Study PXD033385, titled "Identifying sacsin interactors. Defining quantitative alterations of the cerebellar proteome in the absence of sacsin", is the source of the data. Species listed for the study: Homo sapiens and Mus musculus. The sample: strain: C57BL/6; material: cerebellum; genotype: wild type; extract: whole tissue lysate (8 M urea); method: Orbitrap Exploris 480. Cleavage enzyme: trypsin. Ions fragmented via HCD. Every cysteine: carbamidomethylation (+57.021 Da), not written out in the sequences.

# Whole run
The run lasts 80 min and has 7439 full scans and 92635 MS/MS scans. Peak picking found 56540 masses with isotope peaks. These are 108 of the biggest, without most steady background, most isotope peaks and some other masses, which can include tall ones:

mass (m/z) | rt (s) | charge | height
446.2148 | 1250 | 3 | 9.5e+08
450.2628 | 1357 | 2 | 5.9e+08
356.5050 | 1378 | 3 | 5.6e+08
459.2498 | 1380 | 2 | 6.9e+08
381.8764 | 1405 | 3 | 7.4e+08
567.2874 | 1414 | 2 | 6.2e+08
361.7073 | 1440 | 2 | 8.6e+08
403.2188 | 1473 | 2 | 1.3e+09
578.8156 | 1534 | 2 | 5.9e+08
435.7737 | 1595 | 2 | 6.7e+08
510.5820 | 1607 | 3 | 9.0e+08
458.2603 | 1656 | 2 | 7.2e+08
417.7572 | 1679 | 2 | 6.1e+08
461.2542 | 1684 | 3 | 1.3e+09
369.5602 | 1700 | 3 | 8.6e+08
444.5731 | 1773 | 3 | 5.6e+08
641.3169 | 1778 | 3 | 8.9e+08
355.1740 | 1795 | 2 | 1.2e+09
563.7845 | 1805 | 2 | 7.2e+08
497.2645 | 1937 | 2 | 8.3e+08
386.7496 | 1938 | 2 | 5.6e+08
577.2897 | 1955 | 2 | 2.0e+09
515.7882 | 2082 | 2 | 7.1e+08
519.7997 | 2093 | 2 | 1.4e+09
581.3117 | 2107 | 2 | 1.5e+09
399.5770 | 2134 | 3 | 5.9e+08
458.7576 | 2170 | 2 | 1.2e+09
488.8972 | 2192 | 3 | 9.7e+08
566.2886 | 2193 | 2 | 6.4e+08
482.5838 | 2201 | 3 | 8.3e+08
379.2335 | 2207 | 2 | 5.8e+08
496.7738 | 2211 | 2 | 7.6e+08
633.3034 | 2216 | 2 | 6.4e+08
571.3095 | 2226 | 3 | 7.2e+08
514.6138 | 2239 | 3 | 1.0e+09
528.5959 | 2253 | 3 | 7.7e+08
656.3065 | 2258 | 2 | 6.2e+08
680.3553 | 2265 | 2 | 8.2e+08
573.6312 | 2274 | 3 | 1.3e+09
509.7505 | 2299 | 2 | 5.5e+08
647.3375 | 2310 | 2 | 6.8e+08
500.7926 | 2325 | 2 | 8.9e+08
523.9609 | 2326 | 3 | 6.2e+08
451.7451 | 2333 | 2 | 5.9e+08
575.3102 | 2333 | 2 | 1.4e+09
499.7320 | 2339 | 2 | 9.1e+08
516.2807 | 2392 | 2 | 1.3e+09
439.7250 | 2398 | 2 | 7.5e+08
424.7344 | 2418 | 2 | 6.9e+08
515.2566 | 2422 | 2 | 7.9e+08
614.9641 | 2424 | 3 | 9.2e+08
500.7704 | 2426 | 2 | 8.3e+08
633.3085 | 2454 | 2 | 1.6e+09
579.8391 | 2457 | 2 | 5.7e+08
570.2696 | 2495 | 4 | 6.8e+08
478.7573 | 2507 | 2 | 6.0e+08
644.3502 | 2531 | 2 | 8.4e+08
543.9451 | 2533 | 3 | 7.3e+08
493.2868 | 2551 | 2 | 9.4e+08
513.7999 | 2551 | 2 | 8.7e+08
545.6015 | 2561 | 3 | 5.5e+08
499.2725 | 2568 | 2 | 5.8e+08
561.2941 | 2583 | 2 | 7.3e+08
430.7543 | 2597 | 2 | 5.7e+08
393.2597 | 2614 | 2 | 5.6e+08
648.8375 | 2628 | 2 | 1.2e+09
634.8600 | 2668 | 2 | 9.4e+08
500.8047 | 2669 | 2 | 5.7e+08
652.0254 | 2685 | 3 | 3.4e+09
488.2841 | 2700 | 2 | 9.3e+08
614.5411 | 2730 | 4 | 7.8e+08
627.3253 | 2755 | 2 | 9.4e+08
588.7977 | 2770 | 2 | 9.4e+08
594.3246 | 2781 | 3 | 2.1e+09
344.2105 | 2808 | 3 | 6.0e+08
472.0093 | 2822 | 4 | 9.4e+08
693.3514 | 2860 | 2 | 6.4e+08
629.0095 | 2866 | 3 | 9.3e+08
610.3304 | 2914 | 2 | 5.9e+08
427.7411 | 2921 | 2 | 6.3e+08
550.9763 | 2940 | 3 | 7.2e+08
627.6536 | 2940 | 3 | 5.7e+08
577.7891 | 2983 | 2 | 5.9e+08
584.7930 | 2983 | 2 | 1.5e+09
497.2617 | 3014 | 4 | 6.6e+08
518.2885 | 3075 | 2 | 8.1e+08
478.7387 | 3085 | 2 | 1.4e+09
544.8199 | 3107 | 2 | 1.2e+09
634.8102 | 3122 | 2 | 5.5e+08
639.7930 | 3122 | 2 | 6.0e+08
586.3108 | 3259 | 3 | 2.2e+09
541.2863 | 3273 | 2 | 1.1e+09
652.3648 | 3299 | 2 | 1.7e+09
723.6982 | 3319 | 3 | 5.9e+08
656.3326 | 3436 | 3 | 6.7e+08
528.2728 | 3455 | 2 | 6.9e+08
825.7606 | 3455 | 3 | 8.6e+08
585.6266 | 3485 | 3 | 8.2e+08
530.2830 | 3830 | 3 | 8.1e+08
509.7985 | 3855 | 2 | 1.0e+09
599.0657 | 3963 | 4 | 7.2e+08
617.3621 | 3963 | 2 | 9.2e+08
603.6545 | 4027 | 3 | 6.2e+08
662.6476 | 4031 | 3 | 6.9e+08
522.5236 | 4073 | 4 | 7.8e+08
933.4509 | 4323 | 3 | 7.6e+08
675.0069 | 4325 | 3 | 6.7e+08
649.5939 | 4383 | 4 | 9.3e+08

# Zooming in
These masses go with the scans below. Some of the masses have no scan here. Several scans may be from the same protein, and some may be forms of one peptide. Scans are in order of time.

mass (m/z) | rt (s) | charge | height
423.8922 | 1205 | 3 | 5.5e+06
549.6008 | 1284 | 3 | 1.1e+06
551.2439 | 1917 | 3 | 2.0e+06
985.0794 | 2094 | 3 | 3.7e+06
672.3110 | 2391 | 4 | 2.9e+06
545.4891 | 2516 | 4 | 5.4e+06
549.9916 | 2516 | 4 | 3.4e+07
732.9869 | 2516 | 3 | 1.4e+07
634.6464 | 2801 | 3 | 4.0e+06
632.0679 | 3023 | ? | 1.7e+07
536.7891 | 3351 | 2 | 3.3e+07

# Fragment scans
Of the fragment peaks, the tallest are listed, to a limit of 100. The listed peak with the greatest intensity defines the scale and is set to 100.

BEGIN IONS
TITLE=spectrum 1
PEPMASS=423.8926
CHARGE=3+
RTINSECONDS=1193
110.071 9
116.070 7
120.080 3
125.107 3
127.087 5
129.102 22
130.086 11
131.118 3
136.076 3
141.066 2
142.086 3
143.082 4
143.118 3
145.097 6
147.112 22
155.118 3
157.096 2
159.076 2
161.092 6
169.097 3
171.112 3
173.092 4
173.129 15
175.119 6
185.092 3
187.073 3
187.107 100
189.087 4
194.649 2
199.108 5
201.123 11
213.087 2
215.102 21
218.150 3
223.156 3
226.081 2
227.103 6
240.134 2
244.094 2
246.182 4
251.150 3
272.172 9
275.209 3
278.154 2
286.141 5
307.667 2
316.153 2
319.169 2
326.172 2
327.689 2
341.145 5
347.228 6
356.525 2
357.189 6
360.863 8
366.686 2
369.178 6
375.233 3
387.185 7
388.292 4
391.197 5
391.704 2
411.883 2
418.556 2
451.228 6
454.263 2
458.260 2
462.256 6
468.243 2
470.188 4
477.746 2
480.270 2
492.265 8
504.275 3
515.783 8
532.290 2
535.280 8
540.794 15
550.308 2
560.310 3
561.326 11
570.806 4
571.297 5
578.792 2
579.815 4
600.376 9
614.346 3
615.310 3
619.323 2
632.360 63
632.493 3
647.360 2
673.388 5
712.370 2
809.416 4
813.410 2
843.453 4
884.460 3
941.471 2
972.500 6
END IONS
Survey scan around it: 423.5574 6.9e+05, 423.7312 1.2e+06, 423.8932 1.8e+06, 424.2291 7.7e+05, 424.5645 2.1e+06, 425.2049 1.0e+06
Top hit: LSPENEPDLKK [99%]
From: Ubiquitin-protein ligase E3C (Ube3c, Q80U95)
What each peak is: 129.10 = y1-H2O, 130.09 = y1-NH3, 147.11 = y1, 173.13 = a2, 194.65 = y3^2+, 201.12 = b2, 275.21 = y2, 357.19 = y9^3+, 388.29 = y3, 477.75 = y8-H2O^2+, 535.28 = y9^2+, 578.79 = y10^2+, 600.38 = y5, 843.45 = y7, 972.50 = y8

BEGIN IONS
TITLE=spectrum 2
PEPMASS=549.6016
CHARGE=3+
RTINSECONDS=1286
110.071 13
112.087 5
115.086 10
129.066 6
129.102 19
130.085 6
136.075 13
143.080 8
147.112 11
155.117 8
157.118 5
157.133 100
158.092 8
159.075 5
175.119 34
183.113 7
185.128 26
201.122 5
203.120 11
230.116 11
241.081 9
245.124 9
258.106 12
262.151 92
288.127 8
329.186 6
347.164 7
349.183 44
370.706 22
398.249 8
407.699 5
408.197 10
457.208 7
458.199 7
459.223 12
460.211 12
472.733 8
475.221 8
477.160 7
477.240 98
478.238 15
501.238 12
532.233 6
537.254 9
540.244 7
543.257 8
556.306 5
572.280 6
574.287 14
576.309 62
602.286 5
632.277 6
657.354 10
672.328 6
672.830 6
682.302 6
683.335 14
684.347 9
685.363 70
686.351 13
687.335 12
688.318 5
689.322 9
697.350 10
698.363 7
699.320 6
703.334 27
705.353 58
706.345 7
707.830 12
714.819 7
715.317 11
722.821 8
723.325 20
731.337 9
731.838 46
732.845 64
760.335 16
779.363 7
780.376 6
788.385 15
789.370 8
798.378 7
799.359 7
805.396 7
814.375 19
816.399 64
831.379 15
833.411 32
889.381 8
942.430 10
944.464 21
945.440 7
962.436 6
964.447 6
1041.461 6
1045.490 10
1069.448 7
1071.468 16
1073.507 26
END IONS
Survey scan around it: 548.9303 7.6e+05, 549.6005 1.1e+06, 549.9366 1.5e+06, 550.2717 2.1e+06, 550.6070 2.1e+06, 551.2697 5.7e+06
Top hit: ALSRQE(-18.01)M(+15.99)QEVQSSR [55%]; alternatively ALS(-18.01)RQEM(+15.99)QEVQSSR [25%]; alternatively ALSRQEM(+15.99)QE(-18.01)VQSSR [5%]
These differ only in where the modification sits.
From: Heterogeneous nuclear ribonucleoproteins A2/B1 (Hnrnpa2b1, O88569)
What each peak is (top candidate): 112.09 = imm R-NH3, 157.13 = a2, 158.09 = y1-NH3, 175.12 = y1, 183.11 = internal LS-H2O, 185.13 = b2, 201.12 = internal LS, 230.12 = y4-H2O^2+, 245.12 = y2-NH3, 258.11 = internal QE, 262.15 = y2, 349.18 = y3, 407.70 = b7^2+, 460.21 = y4-NH3, 477.24 = y4, 576.31 = y5, 687.34 = y6-H2O, 688.32 = y11^2+, 705.35 = y6, 723.33 = y12-NH3^2+, 731.84 = y12^2+, 788.39 = y13^2+, 833.41 = y7, 962.44 = y8-H2O

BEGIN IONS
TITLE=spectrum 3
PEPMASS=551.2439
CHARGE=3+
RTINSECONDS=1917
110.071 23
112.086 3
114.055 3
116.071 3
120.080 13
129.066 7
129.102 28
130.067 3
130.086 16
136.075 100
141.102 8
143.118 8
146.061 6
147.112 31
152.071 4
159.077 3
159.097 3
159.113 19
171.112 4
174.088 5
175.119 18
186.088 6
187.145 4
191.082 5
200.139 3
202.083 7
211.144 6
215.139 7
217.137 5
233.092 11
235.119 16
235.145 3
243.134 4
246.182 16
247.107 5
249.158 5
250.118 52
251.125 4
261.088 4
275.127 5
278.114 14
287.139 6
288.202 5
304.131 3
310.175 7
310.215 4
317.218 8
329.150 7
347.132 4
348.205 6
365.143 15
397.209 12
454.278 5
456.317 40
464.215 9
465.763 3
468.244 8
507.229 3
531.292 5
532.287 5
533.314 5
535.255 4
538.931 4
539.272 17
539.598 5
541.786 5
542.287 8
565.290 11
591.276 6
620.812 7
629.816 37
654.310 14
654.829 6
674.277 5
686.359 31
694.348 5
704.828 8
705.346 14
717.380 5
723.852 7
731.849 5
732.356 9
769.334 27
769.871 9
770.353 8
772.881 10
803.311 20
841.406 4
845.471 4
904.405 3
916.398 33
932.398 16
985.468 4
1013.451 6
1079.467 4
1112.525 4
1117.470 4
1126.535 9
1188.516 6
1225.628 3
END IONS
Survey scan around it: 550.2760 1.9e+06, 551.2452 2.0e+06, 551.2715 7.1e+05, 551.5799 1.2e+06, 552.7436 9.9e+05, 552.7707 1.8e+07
Top hit: NSYVAGQYDDAASYK [99%]
From: Glucose-6-phosphate 1-dehydrogenase X (G6pdx, Q00612)
What each peak is: 129.10 = y1-H2O, 130.09 = y1-NH3, 136.08 = imm Y, 147.11 = y1, 174.09 = a2, 202.08 = b2, 310.18 = y2, 347.13 = b3-H2O, 365.14 = b3, 397.21 = y3, 464.22 = b4, 468.24 = y4, 535.26 = b5, 539.27 = y5, 654.31 = y6, 769.33 = y7, 932.40 = y8, 1117.47 = y10, 1188.52 = y11

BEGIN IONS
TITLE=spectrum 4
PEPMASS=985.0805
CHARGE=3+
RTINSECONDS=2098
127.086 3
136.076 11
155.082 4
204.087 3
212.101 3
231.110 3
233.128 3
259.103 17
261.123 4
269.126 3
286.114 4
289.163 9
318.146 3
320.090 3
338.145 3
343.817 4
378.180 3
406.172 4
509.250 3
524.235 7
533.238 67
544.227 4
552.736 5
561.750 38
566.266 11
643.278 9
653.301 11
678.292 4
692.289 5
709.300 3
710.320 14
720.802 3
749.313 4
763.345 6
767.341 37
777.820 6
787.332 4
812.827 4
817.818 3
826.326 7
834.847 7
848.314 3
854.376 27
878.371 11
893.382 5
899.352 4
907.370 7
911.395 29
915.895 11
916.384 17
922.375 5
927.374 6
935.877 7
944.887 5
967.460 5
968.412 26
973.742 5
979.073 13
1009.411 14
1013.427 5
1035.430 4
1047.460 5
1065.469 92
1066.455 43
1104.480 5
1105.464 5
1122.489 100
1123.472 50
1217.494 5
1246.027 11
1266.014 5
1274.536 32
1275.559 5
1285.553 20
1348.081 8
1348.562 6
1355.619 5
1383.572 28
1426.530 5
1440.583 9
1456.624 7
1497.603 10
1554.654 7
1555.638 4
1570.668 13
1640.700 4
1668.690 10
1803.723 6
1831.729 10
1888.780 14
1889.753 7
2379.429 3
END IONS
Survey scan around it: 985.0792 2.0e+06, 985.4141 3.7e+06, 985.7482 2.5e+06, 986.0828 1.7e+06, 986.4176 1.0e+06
Top hit: SGNFGGSRN(+0.98)MGGPYGGGNYGPGGSGGSGGYGGR [98%]
From: Heterogeneous nuclear ribonucleoproteins A2/B1 (Hnrnpa2b1, O88569)
What each peak is: 127.09 = internal GP-CO, 136.08 = imm Y, 155.08 = internal GP, 212.10 = internal GGP, 231.11 = a3, 233.13 = internal PY-CO, 259.10 = b3, 261.12 = internal PY, 269.13 = internal GPGG, 286.11 = internal GGGN, 289.16 = y3, 318.15 = y7-H2O^2+, 378.18 = a4, 406.17 = b4, 509.25 = y5, 524.24 = y13-H2O^2+, 533.24 = y13^2+, 552.74 = y14-H2O^2+, 561.75 = y14^2+, 566.27 = y6, 643.28 = y15^2+, 653.30 = y7, 692.29 = b14^2+, 710.32 = y8, 720.80 = b15^2+, 749.31 = b16^2+, 763.35 = b8, 767.34 = y9, 777.82 = b17^2+, 826.33 = b18-NH3^2+, 834.85 = b18^2+, 854.38 = y10, 878.37 = b9, 893.38 = y11-H2O, 907.37 = b19-H2O^2+, 911.40 = y11, 915.90 = y21^2+, 916.38 = b19^2+, 935.88 = b20-H2O^2+, 944.89 = b20^2+, 968.41 = y12, 979.07 = precursor-H2O^3+, 1009.41 = b10, 1013.43 = b22-NH3^2+, 1047.46 = y13-H2O, 1065.47 = y13, 1066.46 = b11, 1104.48 = y14-H2O, 1105.46 = b12-H2O, 1122.49 = y14, 1123.47 = b12, 1217.49 = y27^2+, 1246.03 = y28^2+, 1266.01 = y29-NH3^2+, 1274.54 = y29^2+, 1285.55 = y15, 1348.08 = y30^2+, 1383.57 = b14, 1440.58 = b15, 1456.62 = y17, 1497.60 = b16, 1554.65 = b17, 1570.67 = y19, 1668.69 = b18, 1831.73 = b19, 1888.78 = b20

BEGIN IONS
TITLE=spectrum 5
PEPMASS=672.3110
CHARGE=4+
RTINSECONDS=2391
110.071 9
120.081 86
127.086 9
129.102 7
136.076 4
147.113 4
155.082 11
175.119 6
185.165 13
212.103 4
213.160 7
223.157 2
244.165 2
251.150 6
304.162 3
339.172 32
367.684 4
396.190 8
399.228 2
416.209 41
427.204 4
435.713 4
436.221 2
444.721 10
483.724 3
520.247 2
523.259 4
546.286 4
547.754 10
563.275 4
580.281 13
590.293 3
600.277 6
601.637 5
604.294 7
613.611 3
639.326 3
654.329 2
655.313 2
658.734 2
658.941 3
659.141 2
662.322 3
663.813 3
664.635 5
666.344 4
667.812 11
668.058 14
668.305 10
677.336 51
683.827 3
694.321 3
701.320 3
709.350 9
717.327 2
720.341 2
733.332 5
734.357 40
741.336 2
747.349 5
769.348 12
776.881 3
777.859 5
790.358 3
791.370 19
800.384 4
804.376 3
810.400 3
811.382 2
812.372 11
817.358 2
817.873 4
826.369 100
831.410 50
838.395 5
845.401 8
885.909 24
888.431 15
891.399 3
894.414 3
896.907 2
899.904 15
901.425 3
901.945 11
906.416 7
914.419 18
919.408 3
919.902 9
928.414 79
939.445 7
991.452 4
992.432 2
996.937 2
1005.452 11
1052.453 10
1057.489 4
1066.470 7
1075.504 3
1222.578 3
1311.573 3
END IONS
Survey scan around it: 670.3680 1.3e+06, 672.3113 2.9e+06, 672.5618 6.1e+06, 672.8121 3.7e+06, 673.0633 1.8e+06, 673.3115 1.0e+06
Top hit: SGR(+14.02)GGNFGFGDSRGGGGNFGPGPGSNFR [75%]
From: Heterogeneous nuclear ribonucleoproteins A2/B1 (Hnrnpa2b1, O88569), if the peptide is right
What each peak is: 120.08 = imm F, 127.09 = internal GP-CO, 155.08 = internal GP, 175.12 = y1, 212.10 = internal GPG, 339.17 = y6^2+, 367.68 = y7^2+, 396.19 = internal PGPGS, 416.21 = y8^2+, 435.71 = y9-H2O^2+, 444.72 = y9^2+, 523.26 = y4, 580.28 = y5, 600.28 = b19^3+, 667.81 = precursor-H2O^4+, 668.06 = precursor-NH3^4+, 668.31 = precursor-NH3^4+ iso1, 677.34 = y6, 717.33 = y7-NH3, 734.36 = y7, 747.35 = b8, 769.35 = b17^2+, 817.36 = b18-H2O^2+, 826.37 = b18^2+, 831.41 = y8, 888.43 = y9, 891.40 = b19-NH3^2+, 894.41 = b9, 896.91 = y19^2+, 899.90 = b19^2+, 919.41 = b20-H2O^2+, 919.90 = b20-NH3^2+, 928.41 = b20^2+, 996.94 = b22-NH3^2+, 1005.45 = b22^2+, 1066.47 = b11

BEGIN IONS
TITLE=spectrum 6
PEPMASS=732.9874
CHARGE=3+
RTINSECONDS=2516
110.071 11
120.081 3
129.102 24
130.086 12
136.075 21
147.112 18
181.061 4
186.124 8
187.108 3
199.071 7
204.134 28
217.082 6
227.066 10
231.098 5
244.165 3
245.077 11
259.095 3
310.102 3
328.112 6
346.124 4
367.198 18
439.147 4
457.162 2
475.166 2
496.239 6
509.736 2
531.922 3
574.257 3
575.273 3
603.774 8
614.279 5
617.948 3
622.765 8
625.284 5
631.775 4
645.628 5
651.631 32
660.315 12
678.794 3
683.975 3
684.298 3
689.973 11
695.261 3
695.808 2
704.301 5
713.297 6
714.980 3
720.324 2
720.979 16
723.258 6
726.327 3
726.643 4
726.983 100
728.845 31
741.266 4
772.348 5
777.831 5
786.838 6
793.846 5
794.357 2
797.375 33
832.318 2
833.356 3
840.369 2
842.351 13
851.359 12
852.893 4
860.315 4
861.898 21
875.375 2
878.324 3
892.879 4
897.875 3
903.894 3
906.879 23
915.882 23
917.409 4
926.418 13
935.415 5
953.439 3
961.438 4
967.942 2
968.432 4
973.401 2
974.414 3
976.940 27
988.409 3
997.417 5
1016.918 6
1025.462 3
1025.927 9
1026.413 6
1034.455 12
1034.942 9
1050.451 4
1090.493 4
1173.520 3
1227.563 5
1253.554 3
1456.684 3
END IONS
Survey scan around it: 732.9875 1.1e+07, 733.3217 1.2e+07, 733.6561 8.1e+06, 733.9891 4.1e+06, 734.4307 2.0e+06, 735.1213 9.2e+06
Top hit: EDTEEHHLRDYFEEYGK [99%]
From: Heterogeneous nuclear ribonucleoproteins A2/B1 (Hnrnpa2b1, O88569)
What each peak is: 110.07 = imm H, 120.08 = imm F, 129.10 = y1-H2O, 130.09 = y1-NH3, 136.08 = imm Y, 147.11 = y1, 186.12 = y2-H2O, 187.11 = y2-NH3, 204.13 = y2, 217.08 = a2, 227.07 = b2-H2O, 231.10 = internal TE, 245.08 = b2, 259.10 = internal EE, 328.11 = b3-H2O, 346.12 = b3, 367.20 = y3, 475.17 = b4, 496.24 = y4, 574.26 = b9^2+, 603.77 = y9^2+, 617.95 = y14^3+, 622.77 = b10-H2O^2+, 625.28 = y5, 631.78 = b10^2+, 651.63 = y15^3+, 660.32 = y10^2+, 689.97 = y16^3+, 704.30 = b11-H2O^2+, 713.30 = b11^2+, 720.32 = y11-NH3^2+, 723.26 = b6-H2O, 726.98 = precursor-H2O^3+, 728.85 = y11^2+, 741.27 = b6, 772.35 = y6, 777.83 = b12-H2O^2+, 786.84 = b12^2+, 797.38 = y12^2+, 842.35 = b13-H2O^2+, 851.36 = b13^2+, 852.89 = y13-H2O^2+, 860.32 = b7-H2O, 861.90 = y13^2+, 878.32 = b7, 906.88 = b14-H2O^2+, 915.88 = b14^2+, 917.41 = y7-H2O, 926.42 = y14^2+, 935.42 = y7, 967.94 = y15-H2O^2+, 968.43 = y15-NH3^2+, 973.40 = b8-H2O, 976.94 = y15^2+, 988.41 = b15-H2O^2+, 997.42 = b15^2+, 1016.92 = b16-H2O^2+, 1025.93 = b16^2+, 1034.46 = y16^2+, 1050.45 = y8, 1456.68 = y11

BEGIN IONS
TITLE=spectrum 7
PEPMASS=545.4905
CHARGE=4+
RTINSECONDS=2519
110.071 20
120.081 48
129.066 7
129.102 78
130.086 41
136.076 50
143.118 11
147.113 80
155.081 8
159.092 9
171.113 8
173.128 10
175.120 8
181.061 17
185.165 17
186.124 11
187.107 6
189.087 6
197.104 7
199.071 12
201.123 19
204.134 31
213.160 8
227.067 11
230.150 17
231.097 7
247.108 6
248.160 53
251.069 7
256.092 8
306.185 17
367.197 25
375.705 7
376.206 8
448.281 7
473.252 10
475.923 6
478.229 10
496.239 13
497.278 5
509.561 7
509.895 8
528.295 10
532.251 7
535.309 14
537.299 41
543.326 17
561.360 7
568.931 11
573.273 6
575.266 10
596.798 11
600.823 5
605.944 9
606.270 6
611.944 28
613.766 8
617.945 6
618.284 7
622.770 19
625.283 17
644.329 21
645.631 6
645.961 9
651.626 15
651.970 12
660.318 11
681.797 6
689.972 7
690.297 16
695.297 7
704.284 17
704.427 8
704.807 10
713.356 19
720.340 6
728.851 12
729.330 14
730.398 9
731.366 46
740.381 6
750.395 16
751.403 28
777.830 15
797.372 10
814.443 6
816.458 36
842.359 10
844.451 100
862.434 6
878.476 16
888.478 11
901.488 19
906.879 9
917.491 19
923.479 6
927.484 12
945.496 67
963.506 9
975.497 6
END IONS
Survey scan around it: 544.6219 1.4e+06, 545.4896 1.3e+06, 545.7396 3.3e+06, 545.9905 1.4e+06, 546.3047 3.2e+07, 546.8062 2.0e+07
Top hit: EDT(-18.01)EEHHLRDYFEEYGK [35%]; alternatively E(-18.01)DTEEHHLRDYFEEYGK [15%]; alternatively EDTE(-18.01)EHHLRDYFEEYGK [15%]; alternatively EDTEE(-18.01)HHLRDYFEEYGK [15%]
These differ only in where the modification sits.
From: Heterogeneous nuclear ribonucleoproteins A2/B1 (Hnrnpa2b1, O88569), if the peptide is right
What each peak is (top candidate): 110.07 = imm H, 120.08 = imm F, 129.10 = y1-H2O, 130.09 = y1-NH3, 136.08 = imm Y, 147.11 = y1, 186.12 = y2-H2O, 187.11 = y2-NH3, 204.13 = y2, 227.07 = b2-H2O, 367.20 = y3, 478.23 = y4-H2O, 496.24 = y4, 613.77 = b10-H2O^2+, 617.95 = y14^3+, 618.28 = y14^3+ iso1, 622.77 = b10^2+, 625.28 = y5, 645.63 = y15^3+, 645.96 = y15^3+ iso1, 660.32 = y10^2+, 695.30 = b11-H2O^2+, 720.34 = y11-NH3^2+, 728.85 = y11^2+, 777.83 = b12^2+, 797.37 = y12^2+, 842.36 = b13^2+, 906.88 = b14^2+

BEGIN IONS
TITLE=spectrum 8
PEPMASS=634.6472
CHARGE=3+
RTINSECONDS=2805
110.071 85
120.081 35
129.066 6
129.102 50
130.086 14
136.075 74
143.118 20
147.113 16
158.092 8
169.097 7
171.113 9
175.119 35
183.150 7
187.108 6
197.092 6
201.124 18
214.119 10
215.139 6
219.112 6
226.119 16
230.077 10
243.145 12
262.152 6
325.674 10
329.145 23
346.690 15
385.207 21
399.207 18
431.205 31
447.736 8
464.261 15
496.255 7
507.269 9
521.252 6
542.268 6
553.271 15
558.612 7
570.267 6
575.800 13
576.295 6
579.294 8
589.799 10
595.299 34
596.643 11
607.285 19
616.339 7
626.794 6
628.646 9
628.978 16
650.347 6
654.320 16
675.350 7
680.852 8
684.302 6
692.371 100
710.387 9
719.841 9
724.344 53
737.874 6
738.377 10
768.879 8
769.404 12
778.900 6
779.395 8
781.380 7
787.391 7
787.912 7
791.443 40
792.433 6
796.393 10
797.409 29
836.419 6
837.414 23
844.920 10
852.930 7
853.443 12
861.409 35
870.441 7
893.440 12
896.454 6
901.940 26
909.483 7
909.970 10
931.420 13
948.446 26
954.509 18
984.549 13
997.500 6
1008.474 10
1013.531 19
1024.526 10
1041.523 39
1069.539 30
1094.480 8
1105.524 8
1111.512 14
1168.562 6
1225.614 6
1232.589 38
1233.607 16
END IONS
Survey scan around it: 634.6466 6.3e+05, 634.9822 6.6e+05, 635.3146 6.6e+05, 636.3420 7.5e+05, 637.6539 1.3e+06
Top hit: DLHRQFPFHEMFAAR [99%]
From: TBC1 domain family member 10B (Tbc1d10b, Q8BHL3)
What each peak is: 110.07 = imm H, 120.08 = imm F, 158.09 = y1-NH3, 175.12 = y1, 201.12 = a2, 325.67 = b5^2+, 399.21 = b6^2+, 431.21 = y7^2+, 447.74 = b7^2+, 464.26 = y4, 553.27 = y9^2+, 558.61 = y13^3+, 589.80 = b9^2+, 595.30 = y5, 626.79 = y10^2+, 628.65 = precursor-H2O^3+, 628.98 = precursor-NH3^3+, 650.35 = b5, 654.32 = b10^2+, 719.84 = b11^2+, 724.34 = y6, 768.88 = y12^2+, 779.40 = b6-H2O, 797.41 = b6, 837.41 = y13^2+, 861.41 = y7, 1008.47 = y8, 1013.53 = a8, 1041.52 = b8, 1105.52 = y9

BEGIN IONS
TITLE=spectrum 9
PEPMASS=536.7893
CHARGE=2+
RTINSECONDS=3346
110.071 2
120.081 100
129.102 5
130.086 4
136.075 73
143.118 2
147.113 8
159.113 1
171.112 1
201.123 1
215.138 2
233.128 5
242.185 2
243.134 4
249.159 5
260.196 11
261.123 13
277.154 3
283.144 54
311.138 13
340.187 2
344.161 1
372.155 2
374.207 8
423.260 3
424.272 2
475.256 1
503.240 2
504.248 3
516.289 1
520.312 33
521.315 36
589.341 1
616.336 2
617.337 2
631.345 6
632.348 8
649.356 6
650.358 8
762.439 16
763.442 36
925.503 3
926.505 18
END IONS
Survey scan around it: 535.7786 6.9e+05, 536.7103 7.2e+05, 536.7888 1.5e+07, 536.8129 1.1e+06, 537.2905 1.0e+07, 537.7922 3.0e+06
Top hit: FYLEPYLK [99%]
From: Cytochrome b-c1 complex subunit 7 (Uqcrb, Q9D855)
What each peak is: 120.08 = imm F, 129.10 = y1-H2O, 130.09 = y1-NH3, 136.08 = imm Y, 147.11 = y1, 215.14 = internal LE-CO, 233.13 = internal PY-CO, 242.19 = y2-H2O, 243.13 = internal LE, 249.16 = internal YL-CO, 260.20 = y2, 261.12 = internal PY, 277.15 = internal YL, 283.14 = a2, 311.14 = b2, 340.19 = internal LEP, 374.21 = internal PYL, 423.26 = y3, 520.31 = y4, 631.35 = y5-H2O, 649.36 = y5, 762.44 = y6, 925.50 = y7

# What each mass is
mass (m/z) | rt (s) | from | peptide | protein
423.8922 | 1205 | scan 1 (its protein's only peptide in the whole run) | LSPENEPDLKK | Ube3c (rests on one peptide)
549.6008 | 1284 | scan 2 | ALSRQE(-18.01)M(+15.99)QEVQSSR (site uncertain) | Hnrnpa2b1
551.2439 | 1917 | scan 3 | NSYVAGQYDDAASYK | G6pdx
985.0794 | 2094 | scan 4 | SGNFGGSRN(+0.98)MGGPYGGGNYGPGGSGGSGGYGGR | Hnrnpa2b1
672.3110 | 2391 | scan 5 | SGR(+14.02)GGNFGFGDSRGGGGNFGPGPGSNFR (uncertain) | Hnrnpa2b1, if the peptide is right
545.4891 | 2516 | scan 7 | EDT(-18.01)EEHHLRDYFEEYGK (only a guess) | Hnrnpa2b1, if the peptide is right
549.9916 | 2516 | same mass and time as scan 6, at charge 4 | EDTEEHHLRDYFEEYGK | Hnrnpa2b1
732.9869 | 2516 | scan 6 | EDTEEHHLRDYFEEYGK | Hnrnpa2b1
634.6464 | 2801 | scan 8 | DLHRQFPFHEMFAAR | Tbc1d10b
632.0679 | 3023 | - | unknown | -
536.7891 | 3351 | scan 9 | FYLEPYLK | Uqcrb

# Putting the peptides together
- Scans 2, 4 and 6: 3 peptides of Heterogeneous nuclear ribonucleoproteins A2/B1 (Hnrnpa2b1, O88569). These scans cover residues 121-137, 187-200 and 318-350 of its 353 residues. Scans 5 and 7 may belong here too.